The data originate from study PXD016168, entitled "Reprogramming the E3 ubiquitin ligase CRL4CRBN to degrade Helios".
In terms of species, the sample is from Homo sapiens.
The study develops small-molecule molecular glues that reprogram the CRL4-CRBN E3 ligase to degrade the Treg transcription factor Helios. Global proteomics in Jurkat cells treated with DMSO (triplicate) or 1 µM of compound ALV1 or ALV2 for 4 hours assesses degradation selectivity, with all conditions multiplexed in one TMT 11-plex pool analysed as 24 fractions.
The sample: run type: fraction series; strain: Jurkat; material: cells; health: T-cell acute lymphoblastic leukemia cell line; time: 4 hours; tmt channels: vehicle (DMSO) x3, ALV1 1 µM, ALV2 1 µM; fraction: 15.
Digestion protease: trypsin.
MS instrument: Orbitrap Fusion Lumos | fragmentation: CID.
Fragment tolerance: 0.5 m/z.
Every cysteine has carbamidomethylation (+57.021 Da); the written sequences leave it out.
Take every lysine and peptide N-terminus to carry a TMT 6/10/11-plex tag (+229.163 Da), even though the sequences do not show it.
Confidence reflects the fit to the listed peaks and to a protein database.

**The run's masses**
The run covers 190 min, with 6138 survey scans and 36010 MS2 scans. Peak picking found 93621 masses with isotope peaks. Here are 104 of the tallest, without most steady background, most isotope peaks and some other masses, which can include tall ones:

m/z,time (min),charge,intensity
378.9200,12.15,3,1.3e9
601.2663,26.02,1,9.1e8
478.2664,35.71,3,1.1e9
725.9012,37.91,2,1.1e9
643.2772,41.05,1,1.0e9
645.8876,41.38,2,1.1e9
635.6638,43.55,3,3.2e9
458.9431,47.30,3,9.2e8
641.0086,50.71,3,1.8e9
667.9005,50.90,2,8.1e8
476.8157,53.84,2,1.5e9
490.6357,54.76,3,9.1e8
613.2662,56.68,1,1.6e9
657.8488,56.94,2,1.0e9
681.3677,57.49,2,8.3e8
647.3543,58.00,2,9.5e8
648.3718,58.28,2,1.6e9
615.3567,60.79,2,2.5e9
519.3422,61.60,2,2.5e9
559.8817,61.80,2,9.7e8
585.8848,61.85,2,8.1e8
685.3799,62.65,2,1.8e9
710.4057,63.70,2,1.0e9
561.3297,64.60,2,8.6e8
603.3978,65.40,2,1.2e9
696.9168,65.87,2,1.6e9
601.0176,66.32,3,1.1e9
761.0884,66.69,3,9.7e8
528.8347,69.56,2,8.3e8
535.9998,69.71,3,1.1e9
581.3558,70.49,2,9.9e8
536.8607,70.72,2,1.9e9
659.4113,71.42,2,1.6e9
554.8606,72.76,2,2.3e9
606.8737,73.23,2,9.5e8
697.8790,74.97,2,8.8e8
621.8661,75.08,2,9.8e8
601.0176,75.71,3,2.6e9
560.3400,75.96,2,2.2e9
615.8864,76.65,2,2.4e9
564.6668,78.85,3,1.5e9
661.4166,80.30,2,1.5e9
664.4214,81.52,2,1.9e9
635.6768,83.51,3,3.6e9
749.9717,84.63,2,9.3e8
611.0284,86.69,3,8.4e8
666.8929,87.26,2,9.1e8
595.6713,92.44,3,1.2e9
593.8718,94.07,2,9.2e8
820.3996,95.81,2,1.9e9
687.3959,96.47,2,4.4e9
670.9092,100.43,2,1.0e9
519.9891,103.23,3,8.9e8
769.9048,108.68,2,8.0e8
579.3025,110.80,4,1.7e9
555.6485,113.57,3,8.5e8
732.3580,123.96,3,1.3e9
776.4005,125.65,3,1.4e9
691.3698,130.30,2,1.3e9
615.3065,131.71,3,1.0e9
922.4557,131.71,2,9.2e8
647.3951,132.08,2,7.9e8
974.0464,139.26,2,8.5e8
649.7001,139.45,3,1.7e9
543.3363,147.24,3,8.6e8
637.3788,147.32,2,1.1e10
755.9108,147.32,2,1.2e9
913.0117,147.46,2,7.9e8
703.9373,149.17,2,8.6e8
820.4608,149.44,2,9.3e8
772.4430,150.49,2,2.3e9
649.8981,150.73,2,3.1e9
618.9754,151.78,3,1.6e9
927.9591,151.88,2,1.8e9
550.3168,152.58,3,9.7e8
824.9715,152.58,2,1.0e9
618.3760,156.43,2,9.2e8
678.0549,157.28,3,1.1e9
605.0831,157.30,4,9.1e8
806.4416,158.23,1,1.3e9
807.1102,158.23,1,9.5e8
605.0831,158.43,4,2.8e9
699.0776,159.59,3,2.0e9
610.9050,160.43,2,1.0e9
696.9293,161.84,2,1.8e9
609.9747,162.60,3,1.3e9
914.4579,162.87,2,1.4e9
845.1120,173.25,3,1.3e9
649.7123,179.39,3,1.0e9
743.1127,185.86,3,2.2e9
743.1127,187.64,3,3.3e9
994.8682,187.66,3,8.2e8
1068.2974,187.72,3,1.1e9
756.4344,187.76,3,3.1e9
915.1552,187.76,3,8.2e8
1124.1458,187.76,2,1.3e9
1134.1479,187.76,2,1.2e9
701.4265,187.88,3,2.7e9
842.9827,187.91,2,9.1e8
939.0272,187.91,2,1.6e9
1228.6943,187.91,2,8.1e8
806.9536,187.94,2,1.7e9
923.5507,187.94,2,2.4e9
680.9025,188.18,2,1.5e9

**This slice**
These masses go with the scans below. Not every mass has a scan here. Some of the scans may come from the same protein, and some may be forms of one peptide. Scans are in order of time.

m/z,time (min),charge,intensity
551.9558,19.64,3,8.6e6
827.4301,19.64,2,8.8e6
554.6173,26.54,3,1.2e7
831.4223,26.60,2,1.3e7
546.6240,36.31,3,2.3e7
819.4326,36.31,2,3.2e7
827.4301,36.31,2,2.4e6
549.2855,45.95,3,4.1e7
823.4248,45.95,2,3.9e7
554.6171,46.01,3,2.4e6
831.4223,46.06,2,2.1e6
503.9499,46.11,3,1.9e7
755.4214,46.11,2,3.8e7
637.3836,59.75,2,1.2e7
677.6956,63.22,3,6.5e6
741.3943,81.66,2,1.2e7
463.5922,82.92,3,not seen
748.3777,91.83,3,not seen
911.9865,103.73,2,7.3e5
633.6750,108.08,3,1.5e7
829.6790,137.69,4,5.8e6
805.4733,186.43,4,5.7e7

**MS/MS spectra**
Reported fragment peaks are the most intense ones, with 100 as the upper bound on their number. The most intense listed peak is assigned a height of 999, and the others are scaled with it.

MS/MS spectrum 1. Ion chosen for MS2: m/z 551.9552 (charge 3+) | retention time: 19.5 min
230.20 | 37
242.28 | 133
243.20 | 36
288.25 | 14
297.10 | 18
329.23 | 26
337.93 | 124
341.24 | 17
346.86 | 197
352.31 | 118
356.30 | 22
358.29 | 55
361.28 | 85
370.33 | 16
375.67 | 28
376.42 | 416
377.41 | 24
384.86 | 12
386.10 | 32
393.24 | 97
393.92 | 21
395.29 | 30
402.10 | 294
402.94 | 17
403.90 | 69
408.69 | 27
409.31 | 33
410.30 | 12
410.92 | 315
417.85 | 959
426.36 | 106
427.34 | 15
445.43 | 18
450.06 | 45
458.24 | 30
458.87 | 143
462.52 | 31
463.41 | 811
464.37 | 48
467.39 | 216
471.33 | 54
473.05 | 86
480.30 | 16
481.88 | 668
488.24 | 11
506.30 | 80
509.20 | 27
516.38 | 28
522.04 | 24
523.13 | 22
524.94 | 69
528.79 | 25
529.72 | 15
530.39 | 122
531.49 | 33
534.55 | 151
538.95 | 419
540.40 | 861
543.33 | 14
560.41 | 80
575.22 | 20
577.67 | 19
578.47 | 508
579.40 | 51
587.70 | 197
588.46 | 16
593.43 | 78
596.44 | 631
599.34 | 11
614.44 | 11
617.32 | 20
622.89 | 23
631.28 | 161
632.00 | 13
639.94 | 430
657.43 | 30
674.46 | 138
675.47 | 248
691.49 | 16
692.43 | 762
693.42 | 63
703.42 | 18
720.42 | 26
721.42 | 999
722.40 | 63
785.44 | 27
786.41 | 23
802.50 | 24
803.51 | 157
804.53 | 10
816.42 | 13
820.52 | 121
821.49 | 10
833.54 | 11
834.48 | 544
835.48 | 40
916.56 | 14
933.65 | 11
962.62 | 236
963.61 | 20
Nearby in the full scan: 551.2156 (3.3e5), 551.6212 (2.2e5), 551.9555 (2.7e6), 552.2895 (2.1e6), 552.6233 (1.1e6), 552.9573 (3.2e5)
Fragment matches: 376.42 (y1), 463.41 (y2), 578.47 (y3), 692.43 (y4), 346.86 (y4++), 820.52 (y5), 410.92 (y5++), 933.65 (y6), 467.39 (y6++), 506.30 (b2), 593.43 (b3), 721.42 (b4), 361.28 (b4++), 834.48 (b5), 417.85 (b5++), 962.62 (b6), 481.88 (b6++), 538.95 (b7++), 596.44 (b8++), 560.41 (y3-H2O), 674.46 (y4-H2O), 675.47 (y4-NH3), 802.50 (y5-H2O), 803.51 (y5-NH3), 473.05 (b6-H2O++), 464.37 (y2 iso1), 579.40 (y3 iso1), 722.40 (b4 iso1), 804.53 (y5-NH3 iso1), 821.49 (y5 iso1), 835.48 (b5 iso1), 963.61 (b6 iso1)
Call: M[Oxidation]ESQLQNDSK, probability 0.99

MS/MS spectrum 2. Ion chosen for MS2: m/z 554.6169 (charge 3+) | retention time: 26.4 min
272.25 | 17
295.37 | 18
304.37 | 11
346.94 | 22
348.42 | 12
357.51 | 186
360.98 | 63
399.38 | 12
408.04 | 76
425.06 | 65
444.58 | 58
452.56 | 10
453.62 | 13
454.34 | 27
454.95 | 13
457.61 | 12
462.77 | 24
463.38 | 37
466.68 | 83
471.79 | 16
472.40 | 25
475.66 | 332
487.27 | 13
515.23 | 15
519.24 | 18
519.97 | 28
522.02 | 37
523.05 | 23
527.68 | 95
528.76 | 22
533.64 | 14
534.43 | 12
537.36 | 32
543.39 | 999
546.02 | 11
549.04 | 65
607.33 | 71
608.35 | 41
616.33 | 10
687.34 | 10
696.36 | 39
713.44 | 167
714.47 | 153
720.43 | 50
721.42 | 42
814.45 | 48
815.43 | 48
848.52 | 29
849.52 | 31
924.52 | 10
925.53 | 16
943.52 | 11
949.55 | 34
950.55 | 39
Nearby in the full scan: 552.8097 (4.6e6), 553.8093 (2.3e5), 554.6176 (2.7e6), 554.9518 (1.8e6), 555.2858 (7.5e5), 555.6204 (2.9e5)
Fragment matches: 713.44 (y6), 357.51 (y6++), 814.45 (y7), 607.33 (b3), 720.43 (b4), 848.52 (b5), 949.55 (b6), 475.66 (b6++), 462.77 (y8-H2O++), 466.68 (b6-H2O++ or b6-NH3++)
Call: M[Oxidation]TEIQTPENTPR, probability 0.99

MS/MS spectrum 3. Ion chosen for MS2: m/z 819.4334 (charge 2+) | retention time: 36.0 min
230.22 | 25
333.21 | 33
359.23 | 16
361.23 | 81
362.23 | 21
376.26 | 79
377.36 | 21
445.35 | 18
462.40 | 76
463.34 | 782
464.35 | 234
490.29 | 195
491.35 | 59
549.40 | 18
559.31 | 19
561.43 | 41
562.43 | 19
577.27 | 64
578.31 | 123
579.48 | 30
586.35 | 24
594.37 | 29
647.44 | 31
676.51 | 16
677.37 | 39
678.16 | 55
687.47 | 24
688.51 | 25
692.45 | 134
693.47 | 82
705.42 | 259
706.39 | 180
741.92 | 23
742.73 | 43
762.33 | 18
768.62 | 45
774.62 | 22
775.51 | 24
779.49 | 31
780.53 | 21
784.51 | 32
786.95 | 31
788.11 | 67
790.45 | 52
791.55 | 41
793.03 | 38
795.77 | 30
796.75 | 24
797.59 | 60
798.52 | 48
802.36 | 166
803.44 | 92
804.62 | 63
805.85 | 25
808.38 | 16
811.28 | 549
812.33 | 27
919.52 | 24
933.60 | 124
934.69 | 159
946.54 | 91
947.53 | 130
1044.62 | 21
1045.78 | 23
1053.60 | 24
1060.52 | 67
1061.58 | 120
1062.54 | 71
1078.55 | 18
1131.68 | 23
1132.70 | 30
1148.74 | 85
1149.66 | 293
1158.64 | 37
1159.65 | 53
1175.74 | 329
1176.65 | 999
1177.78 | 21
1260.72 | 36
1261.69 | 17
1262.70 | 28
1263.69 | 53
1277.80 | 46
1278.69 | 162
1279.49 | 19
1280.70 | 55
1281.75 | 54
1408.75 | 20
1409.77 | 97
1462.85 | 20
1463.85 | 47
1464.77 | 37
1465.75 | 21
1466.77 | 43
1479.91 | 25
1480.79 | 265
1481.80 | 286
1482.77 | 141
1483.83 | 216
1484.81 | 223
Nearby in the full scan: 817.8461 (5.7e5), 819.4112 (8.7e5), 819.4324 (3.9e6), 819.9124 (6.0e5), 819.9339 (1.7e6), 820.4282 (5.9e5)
Compared with scan 1, the neutral mass is about 15.99 Da lighter. The peaks in common include that scan's y1, y2, y3, y4 and y6. Shifted by that mass: that scan's b2 to 490.29, b3 to 577.27, b4 to 705.42, b6 to 946.54.
Fragment matches: 376.26 (y1), 463.34 (y2), 578.31 (y3), 692.45 (y4), 933.60 (y6), 1061.58 (y7), 1148.74 (y8), 1277.80 (y9), 361.23 (b1), 490.29 (b2), 577.27 (b3), 705.42 (b4), 946.54 (b6), 1060.52 (b7), 1175.74 (b8), 1262.70 (b9), 445.35 (y2-H2O), 561.43 (y3-NH3), 1044.62 (y7-NH3), 1131.68 (y8-NH3), 1260.72 (y9-NH3), 559.31 (b3-H2O), 687.47 (b4-H2O), 688.51 (b4-NH3), 1158.64 (b8-NH3), 333.21 (a1), 462.40 (a2), 549.40 (a3), 677.37 (a4), 790.45 (a5), 811.28 (precursor-NH3++), 362.23 (b1 iso1), 377.36 (y1 iso1), 464.35 (y2 iso1), 491.35 (b2 iso1), 562.43 (y3-NH3 iso1), 579.48 (y3 iso1), 1062.54 (y7 iso1), 1261.69 (y9-NH3 iso1)
Call: MESQLQNDSK, probability 0.99

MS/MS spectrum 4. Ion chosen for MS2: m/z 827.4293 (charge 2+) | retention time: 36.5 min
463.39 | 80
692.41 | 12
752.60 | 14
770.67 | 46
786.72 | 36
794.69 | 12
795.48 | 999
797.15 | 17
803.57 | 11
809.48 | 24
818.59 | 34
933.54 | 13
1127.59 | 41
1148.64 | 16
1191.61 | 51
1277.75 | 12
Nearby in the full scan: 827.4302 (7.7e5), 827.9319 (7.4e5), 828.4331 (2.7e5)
The same neutral mass as scan 1, in a different charge state, but 17 min later. Shared peaks include scan 1's y2, y4 and y6.
Fragment matches: 463.39 (y2), 692.41 (y4), 933.54 (y6), 1148.64 (y8), 1191.61 (b8), 818.59 (precursor-H2O++)
Call: M[Oxidation]ESQLQNDSK, probability 0.90

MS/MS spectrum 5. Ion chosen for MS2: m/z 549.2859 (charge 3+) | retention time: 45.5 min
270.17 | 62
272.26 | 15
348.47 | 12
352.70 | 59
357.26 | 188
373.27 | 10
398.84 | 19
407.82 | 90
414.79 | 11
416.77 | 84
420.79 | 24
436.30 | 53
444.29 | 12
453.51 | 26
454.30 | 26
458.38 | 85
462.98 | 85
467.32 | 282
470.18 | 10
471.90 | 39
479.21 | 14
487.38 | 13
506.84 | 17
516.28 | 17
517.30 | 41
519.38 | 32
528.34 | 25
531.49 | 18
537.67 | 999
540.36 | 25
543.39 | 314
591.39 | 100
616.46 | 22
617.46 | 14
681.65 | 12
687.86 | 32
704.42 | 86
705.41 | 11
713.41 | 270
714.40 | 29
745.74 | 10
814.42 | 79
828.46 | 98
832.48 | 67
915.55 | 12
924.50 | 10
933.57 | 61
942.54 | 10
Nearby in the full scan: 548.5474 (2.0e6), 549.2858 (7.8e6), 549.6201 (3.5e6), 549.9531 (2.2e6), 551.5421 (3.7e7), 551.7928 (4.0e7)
Compared with scan 2, this peptide measures about 15.99 Da lighter. The peaks in common include scan 2's y6, y6++ and y7. Shifted by that mass, divided by the ion's charge: that scan's b3 to 591.39, b4 to 704.42, b5 to 832.48, b6 to 933.57, b6++ to 467.32.
Fragment matches: 616.46 (y5), 713.41 (y6), 357.26 (y6++), 814.42 (y7), 407.82 (y7++), 942.54 (y8), 471.90 (y8++), 528.34 (y9++), 591.39 (b3), 704.42 (b4), 832.48 (b5), 416.77 (b5++), 933.57 (b6), 467.32 (b6++), 687.86 (b10++), 462.98 (y8-H2O++), 519.38 (y9-H2O++), 458.38 (b6-H2O++), 543.39 (precursor-H2O+++), 705.41 (b4 iso1), 714.40 (y6 iso1)
Call: MTEIQTPENTPR, probability 0.99

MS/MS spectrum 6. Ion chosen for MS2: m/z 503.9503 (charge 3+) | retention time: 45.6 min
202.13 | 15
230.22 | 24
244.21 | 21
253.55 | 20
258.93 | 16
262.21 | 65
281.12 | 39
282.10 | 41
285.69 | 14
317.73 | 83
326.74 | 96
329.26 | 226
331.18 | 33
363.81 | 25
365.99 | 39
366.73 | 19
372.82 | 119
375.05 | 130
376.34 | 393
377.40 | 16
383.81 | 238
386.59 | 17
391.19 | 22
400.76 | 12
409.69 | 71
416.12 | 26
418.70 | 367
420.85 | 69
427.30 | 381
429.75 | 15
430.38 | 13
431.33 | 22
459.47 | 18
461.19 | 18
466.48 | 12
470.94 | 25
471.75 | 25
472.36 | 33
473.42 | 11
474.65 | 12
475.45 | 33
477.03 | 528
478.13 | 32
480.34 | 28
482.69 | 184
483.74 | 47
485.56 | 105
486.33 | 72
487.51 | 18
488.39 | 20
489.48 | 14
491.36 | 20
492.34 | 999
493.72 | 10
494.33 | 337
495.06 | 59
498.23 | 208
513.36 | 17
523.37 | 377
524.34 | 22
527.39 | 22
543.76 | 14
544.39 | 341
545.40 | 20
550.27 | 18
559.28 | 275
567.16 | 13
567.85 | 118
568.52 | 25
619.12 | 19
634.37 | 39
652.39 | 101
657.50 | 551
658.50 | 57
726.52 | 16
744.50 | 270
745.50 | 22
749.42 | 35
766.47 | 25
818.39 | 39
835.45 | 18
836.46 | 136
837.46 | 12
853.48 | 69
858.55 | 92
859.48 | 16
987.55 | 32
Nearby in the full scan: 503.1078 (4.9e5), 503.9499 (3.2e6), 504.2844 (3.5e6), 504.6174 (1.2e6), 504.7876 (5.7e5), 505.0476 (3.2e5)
Fragment matches: 376.34 (y1), 523.37 (y2), 262.21 (y2++), 652.39 (y3), 326.74 (y3++), 766.47 (y4), 383.81 (y4++), 853.48 (y5), 427.30 (y5++), 431.33 (b2), 544.39 (b3), 657.50 (b4), 329.26 (b4++), 744.50 (b5), 372.82 (b5++), 858.55 (b6), 987.55 (b7), 494.33 (b7++), 567.85 (b8++), 634.37 (y3-H2O), 749.42 (y4-NH3), 836.46 (y5-NH3), 527.39 (b3-NH3), 363.81 (b5-H2O++), 485.56 (b7-H2O++), 559.28 (b8-H2O++ or b8-NH3++), 498.23 (precursor-H2O+++), 377.40 (y1 iso1), 524.34 (y2 iso1), 545.40 (b3 iso1), 658.50 (b4 iso1), 745.50 (b5 iso1), 837.46 (y5-NH3 iso1), 859.48 (b6 iso1)
Call: SNILSNEM[Oxidation]K, probability 0.99

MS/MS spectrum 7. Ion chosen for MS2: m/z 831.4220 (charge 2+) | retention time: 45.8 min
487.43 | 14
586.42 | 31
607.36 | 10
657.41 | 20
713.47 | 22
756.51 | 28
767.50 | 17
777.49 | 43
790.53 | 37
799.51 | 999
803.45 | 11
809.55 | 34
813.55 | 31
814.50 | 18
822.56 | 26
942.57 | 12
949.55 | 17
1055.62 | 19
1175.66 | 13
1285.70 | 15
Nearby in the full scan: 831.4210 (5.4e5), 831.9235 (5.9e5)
The same neutral mass as scan 2, in a different charge state, but 19 min later. Recurring here: that scan's b3, b6 and y6.
Fragment matches: 487.43 (y4), 713.47 (y6), 607.36 (b3), 949.55 (b6), 1175.66 (b8), 822.56 (precursor-H2O++)
Call: M[Oxidation]TEIQTPENTPR, probability 0.90

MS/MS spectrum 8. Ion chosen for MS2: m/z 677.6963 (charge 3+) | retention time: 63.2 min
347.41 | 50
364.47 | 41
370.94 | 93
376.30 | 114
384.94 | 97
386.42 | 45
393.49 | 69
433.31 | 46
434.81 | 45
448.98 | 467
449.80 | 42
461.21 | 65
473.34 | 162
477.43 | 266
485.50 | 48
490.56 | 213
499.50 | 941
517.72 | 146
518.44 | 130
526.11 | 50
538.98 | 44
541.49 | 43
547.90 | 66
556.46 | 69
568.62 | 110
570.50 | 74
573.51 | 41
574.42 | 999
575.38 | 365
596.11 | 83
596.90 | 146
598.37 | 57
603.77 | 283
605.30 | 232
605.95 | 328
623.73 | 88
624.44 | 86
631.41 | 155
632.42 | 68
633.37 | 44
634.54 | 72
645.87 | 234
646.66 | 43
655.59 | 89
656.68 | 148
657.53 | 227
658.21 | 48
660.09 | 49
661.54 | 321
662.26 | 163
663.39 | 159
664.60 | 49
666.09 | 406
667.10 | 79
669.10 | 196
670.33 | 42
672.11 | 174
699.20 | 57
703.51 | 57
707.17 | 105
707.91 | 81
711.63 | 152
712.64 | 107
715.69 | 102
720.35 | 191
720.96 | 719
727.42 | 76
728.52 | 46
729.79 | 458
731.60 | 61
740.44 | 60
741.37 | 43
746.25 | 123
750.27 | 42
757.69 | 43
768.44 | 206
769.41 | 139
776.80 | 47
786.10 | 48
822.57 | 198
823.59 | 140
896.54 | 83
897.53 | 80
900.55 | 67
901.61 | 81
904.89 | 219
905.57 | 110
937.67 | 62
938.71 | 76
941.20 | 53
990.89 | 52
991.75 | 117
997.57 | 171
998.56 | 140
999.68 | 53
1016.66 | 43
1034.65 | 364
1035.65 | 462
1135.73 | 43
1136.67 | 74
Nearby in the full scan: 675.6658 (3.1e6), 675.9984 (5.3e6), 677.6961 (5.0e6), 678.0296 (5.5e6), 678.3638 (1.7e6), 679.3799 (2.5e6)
Fragment matches: 376.30 (y1), 477.43 (y2), 574.42 (y3), 822.57 (y5), 937.67 (y6), 1034.65 (y7), 517.72 (y7++), 1135.73 (y8), 568.62 (y8++), 631.41 (b3), 768.44 (b4), 384.94 (b4++), 896.54 (b5), 448.98 (b5++), 997.57 (b6), 499.50 (b6++), 547.90 (b7++), 605.30 (b8++), 729.79 (b10++), 556.46 (y3-H2O), 1016.66 (y7-H2O), 575.38 (y3 iso1)
Call: QSWHQTPDFTPTK, probability 0.99

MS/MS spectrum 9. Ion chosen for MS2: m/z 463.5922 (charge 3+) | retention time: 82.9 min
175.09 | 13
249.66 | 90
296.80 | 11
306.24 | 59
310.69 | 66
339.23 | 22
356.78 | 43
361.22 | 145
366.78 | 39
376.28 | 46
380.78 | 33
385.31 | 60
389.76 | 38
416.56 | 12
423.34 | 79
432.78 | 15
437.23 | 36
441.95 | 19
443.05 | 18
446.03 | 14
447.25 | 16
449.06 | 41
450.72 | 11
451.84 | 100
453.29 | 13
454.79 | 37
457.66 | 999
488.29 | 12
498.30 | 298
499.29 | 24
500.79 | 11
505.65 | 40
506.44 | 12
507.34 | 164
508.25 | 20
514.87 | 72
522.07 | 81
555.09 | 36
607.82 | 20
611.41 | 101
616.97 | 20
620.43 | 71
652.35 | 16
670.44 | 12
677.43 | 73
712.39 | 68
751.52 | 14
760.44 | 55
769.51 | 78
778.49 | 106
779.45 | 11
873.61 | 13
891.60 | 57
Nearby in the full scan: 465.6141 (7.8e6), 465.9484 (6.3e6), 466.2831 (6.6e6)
Fragment matches: 361.22 (y2), 498.30 (y3), 249.66 (y3++), 611.41 (y4), 306.24 (y4++), 712.39 (y5), 356.78 (y5++), 769.51 (y6), 385.31 (y6++), 507.34 (b2), 620.43 (b3), 677.43 (b4), 339.23 (b4++), 778.49 (b5), 389.76 (b5++), 891.60 (b6), 514.87 (b7++), 607.82 (b8++), 376.28 (y6-H2O++), 760.44 (b5-H2O), 380.78 (b5-H2O++), 457.66 (precursor-H2O+++), 499.29 (y3 iso1), 508.25 (b2 iso1), 779.45 (b5 iso1)
Call: YNLGTIHWR, probability 0.99

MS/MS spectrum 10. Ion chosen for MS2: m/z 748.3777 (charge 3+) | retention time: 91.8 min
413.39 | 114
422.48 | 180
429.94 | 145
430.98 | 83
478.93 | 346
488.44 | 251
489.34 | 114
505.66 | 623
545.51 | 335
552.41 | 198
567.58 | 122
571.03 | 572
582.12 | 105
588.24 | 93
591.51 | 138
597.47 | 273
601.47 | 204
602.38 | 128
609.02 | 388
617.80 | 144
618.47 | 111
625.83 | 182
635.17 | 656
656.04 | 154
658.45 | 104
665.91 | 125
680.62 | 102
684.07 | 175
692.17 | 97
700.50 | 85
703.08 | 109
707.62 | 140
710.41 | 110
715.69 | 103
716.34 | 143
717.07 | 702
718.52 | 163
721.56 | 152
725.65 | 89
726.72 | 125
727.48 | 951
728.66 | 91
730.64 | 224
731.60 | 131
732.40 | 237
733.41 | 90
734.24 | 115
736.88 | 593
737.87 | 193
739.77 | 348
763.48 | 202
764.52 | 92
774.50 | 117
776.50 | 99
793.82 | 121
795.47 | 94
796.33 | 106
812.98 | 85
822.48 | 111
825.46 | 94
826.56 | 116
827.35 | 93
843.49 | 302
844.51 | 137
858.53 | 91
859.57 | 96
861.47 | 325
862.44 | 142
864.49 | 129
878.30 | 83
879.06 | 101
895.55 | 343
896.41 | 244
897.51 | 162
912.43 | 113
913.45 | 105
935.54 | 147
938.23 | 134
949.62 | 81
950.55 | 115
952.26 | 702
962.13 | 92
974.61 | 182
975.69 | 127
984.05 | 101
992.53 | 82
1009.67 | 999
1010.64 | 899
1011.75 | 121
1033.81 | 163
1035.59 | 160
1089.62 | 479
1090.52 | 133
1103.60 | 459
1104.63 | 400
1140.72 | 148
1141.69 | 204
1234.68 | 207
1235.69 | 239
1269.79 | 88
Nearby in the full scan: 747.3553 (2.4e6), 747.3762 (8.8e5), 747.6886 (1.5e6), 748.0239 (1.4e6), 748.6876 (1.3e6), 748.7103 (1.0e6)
Fragment matches: 488.44 (y4), 601.47 (y5), 825.46 (y7), 912.43 (y8), 1009.67 (y9), 505.66 (y9++), 1140.72 (y10), 571.03 (y10++), 1269.79 (y11), 635.17 (y11++), 692.17 (y12++), 774.50 (b6), 861.47 (b7), 974.61 (b8), 1103.60 (b9), 552.41 (b9++), 1234.68 (b10), 617.80 (b10++), 843.49 (b7-H2O), 609.02 (b10-H2O++), 844.51 (b7-H2O iso1), 862.44 (b7 iso1), 975.69 (b8 iso1), 1104.63 (b9 iso1)
Call: VSGEN[Deamidated]GSLEMPSSHILAER, probability 0.95

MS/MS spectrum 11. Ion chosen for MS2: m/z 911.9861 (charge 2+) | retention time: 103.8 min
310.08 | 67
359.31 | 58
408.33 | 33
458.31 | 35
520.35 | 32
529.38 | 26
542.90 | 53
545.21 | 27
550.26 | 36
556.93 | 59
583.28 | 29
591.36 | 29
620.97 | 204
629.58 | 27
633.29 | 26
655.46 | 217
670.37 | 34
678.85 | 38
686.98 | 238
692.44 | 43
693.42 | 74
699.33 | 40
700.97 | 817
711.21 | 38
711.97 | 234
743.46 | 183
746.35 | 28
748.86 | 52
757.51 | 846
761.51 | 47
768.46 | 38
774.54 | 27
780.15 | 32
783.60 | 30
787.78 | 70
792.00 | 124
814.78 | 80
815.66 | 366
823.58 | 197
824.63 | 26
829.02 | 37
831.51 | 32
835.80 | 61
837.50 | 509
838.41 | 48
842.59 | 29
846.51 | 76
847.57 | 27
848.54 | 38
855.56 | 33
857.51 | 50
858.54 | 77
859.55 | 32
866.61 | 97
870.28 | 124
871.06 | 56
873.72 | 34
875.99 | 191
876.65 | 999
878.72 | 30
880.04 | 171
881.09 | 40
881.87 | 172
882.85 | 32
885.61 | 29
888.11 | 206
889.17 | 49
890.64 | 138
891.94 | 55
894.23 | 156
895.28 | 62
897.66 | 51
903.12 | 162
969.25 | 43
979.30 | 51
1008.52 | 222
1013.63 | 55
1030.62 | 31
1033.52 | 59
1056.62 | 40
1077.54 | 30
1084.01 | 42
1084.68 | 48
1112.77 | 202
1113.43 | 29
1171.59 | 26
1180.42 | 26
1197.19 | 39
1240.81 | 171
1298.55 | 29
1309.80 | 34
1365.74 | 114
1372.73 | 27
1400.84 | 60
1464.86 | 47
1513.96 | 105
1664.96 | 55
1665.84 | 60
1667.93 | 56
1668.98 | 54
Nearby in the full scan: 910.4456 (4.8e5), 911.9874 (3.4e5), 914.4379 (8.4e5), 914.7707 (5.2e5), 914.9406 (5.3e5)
Fragment matches: 310.08 (y2), 583.28 (y4), 1008.52 (y8), 1365.74 (y9), 1464.86 (y10), 359.31 (b1), 458.31 (b2), 815.66 (b3), 1013.63 (b5), 1112.77 (b6), 1240.81 (b7), 620.97 (b7++), 1400.84 (b8), 700.97 (b8++), 1513.96 (b9), 757.51 (b9++), 837.50 (b10++), 903.12 (precursor-H2O++)
Call: EVKPTVQCICM, probability 0.99

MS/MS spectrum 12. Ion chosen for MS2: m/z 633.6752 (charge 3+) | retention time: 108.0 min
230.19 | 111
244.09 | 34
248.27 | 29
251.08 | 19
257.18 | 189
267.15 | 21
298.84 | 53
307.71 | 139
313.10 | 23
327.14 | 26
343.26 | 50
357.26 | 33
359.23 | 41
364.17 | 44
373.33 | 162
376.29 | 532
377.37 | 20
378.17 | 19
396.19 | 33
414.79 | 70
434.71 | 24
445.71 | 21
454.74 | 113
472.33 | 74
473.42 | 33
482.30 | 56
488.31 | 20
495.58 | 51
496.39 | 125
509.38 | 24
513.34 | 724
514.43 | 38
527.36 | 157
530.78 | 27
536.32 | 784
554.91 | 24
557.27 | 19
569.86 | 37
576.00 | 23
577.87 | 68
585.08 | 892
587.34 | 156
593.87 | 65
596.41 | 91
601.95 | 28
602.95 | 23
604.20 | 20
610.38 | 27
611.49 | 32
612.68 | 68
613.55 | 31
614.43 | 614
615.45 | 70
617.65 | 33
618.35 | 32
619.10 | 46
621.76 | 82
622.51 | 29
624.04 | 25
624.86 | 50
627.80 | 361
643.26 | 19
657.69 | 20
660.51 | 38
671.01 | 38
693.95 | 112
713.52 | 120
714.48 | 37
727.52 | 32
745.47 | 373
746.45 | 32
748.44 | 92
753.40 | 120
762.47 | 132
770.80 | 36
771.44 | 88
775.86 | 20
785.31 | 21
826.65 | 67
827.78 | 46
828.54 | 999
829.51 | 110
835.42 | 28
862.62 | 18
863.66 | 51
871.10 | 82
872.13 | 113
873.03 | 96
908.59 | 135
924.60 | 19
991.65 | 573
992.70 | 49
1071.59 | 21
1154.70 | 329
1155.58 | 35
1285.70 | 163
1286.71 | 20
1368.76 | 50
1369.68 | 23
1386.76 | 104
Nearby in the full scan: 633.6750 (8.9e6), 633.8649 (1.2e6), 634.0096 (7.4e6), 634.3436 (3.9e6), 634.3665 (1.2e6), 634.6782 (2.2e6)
Fragment matches: 376.29 (y1), 513.34 (y2), 257.18 (y2++), 614.43 (y3), 307.71 (y3++), 745.47 (y4), 373.33 (y4++), 908.59 (y5), 454.74 (y5++), 1071.59 (y6), 536.32 (y6++), 593.87 (y7++), 359.23 (b1), 472.33 (b2), 713.52 (b4), 828.54 (b5), 414.79 (b5++), 991.65 (b6), 1154.70 (b7), 577.87 (b7++), 1285.70 (b8), 1386.76 (b9), 693.95 (b9++), 596.41 (y3-H2O), 727.52 (y4-H2O), 527.36 (y6-H2O++), 585.08 (y7-H2O++), 1368.76 (b9-H2O), 753.40 (b10-H2O++), 496.39 (b6++ or y2-NH3), 627.80 (precursor-H2O+++), 377.37 (y1 iso1), 514.43 (y2 iso1), 615.45 (y3 iso1), 746.45 (y4 iso1), 829.51 (b5 iso1), 992.70 (b6 iso1), 1155.58 (b7 iso1), 1286.71 (b8 iso1)
Call: ELLQDYYMTHK, probability 0.99

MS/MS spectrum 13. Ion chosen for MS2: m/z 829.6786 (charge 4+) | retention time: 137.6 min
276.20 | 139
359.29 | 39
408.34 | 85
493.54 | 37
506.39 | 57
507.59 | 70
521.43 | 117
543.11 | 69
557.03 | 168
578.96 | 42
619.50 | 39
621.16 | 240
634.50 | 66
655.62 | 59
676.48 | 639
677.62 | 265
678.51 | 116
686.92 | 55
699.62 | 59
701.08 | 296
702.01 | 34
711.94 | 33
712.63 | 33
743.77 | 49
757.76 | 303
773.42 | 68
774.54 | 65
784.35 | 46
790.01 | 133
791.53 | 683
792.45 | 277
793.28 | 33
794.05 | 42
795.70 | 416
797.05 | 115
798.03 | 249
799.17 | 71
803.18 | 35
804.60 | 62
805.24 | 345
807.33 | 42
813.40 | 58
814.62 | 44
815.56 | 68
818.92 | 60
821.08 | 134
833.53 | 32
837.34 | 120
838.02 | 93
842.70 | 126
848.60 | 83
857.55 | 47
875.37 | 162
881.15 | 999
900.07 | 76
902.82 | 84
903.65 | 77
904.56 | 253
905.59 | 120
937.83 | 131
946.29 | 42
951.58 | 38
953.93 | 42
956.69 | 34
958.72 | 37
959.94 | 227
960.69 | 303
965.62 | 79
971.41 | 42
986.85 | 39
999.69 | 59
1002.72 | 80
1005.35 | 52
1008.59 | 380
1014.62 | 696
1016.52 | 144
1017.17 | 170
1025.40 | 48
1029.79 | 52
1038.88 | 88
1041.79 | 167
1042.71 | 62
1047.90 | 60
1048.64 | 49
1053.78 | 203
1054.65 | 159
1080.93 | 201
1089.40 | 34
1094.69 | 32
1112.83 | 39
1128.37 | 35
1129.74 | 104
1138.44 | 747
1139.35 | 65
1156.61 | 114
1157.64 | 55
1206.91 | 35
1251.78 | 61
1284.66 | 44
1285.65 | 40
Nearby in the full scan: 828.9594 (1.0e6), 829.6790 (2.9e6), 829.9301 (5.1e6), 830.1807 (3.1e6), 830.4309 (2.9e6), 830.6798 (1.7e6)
Compared with scan 11, this peptide measures about 1492.73 Da heavier. Shared peaks include scan 11's b1, b3, b6, b7++, b8++ and b9++.
Fragment matches: 276.20 (y2), 506.39 (y4), 619.50 (y5), 676.48 (y6), 791.53 (y7), 904.56 (y8), 1041.79 (y9), 521.43 (y9++), 1156.61 (y10), 1284.66 (y11), 699.62 (y12++), 958.72 (y16++), 1038.88 (y17++), 359.29 (b1), 815.56 (b3), 408.34 (b3++), 1112.83 (b6), 557.03 (b6++), 621.16 (b7++), 701.08 (b8++), 757.76 (b9++), 959.94 (b12++), 1016.52 (b13++), 1080.93 (b14++), 1138.44 (b15++), 1206.91 (b16++), 805.24 (b16+++), 842.70 (b17+++), 881.15 (b18+++), 937.83 (b20+++), 1014.62 (b22+++), 677.62 (y6 iso1), 792.45 (y7 iso1), 905.59 (y8 iso1), 1042.71 (y9 iso1), 1157.64 (y10 iso1), 1285.65 (y11 iso1)
Call: EVKPTVQCICMNLQDHLN[Deamidated]GLTETR, probability 0.98

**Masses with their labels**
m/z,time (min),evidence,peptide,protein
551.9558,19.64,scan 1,M[Oxidation]ESQLQNDSK,SMC4
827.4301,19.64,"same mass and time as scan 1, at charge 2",M[Oxidation]ESQLQNDSK,SMC4
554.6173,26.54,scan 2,M[Oxidation]TEIQTPENTPR,SMC4
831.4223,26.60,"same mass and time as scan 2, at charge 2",M[Oxidation]TEIQTPENTPR,SMC4
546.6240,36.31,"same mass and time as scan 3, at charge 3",MESQLQNDSK,SMC4
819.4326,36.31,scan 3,MESQLQNDSK,SMC4
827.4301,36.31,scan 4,M[Oxidation]ESQLQNDSK,SMC4
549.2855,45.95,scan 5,MTEIQTPENTPR,SMC4
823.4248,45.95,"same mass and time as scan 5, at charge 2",MTEIQTPENTPR,SMC4
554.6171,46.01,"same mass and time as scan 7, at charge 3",M[Oxidation]TEIQTPENTPR,SMC4
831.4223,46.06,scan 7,M[Oxidation]TEIQTPENTPR,SMC4
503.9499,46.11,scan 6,SNILSNEM[Oxidation]K,SMC4
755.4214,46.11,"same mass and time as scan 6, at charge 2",SNILSNEM[Oxidation]K,SMC4
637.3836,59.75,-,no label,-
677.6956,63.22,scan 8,QSWHQTPDFTPTK,ZHX3
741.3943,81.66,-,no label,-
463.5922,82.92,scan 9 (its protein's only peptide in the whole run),YNLGTIHWR,TONSL (rests on one peptide)
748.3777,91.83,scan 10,VSGEN[Deamidated]GSLEMPSSHILAER,ZHX3
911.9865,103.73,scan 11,EVKPTVQCICM,TIGAR
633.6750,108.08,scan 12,ELLQDYYMTHK,ZHX3
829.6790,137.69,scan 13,EVKPTVQCICMNLQDHLN[Deamidated]GLTETR,TIGAR
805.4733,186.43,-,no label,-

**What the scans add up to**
- Scans 1, 2, 3, 4, 5, 6 and 7: 3 peptides of Structural maintenance of chromosomes protein 4 (SMC4, Q9NTJ3). These scans cover residues 355-363, 681-692 and 779-788 of its 1288 residues.
- Scans 8, 10 and 12: 3 peptides of Zinc fingers and homeoboxes protein 3 (ZHX3, Q9H4I2). These scans cover residues 603-615, 702-720 and 848-858 of its 956 residues.
- Scans 11 and 13: 2 peptides of Fructose-2,6-bisphosphatase TIGAR (TIGAR, Q9NQ88). These scans cover residues 247-270 of its 270 residues.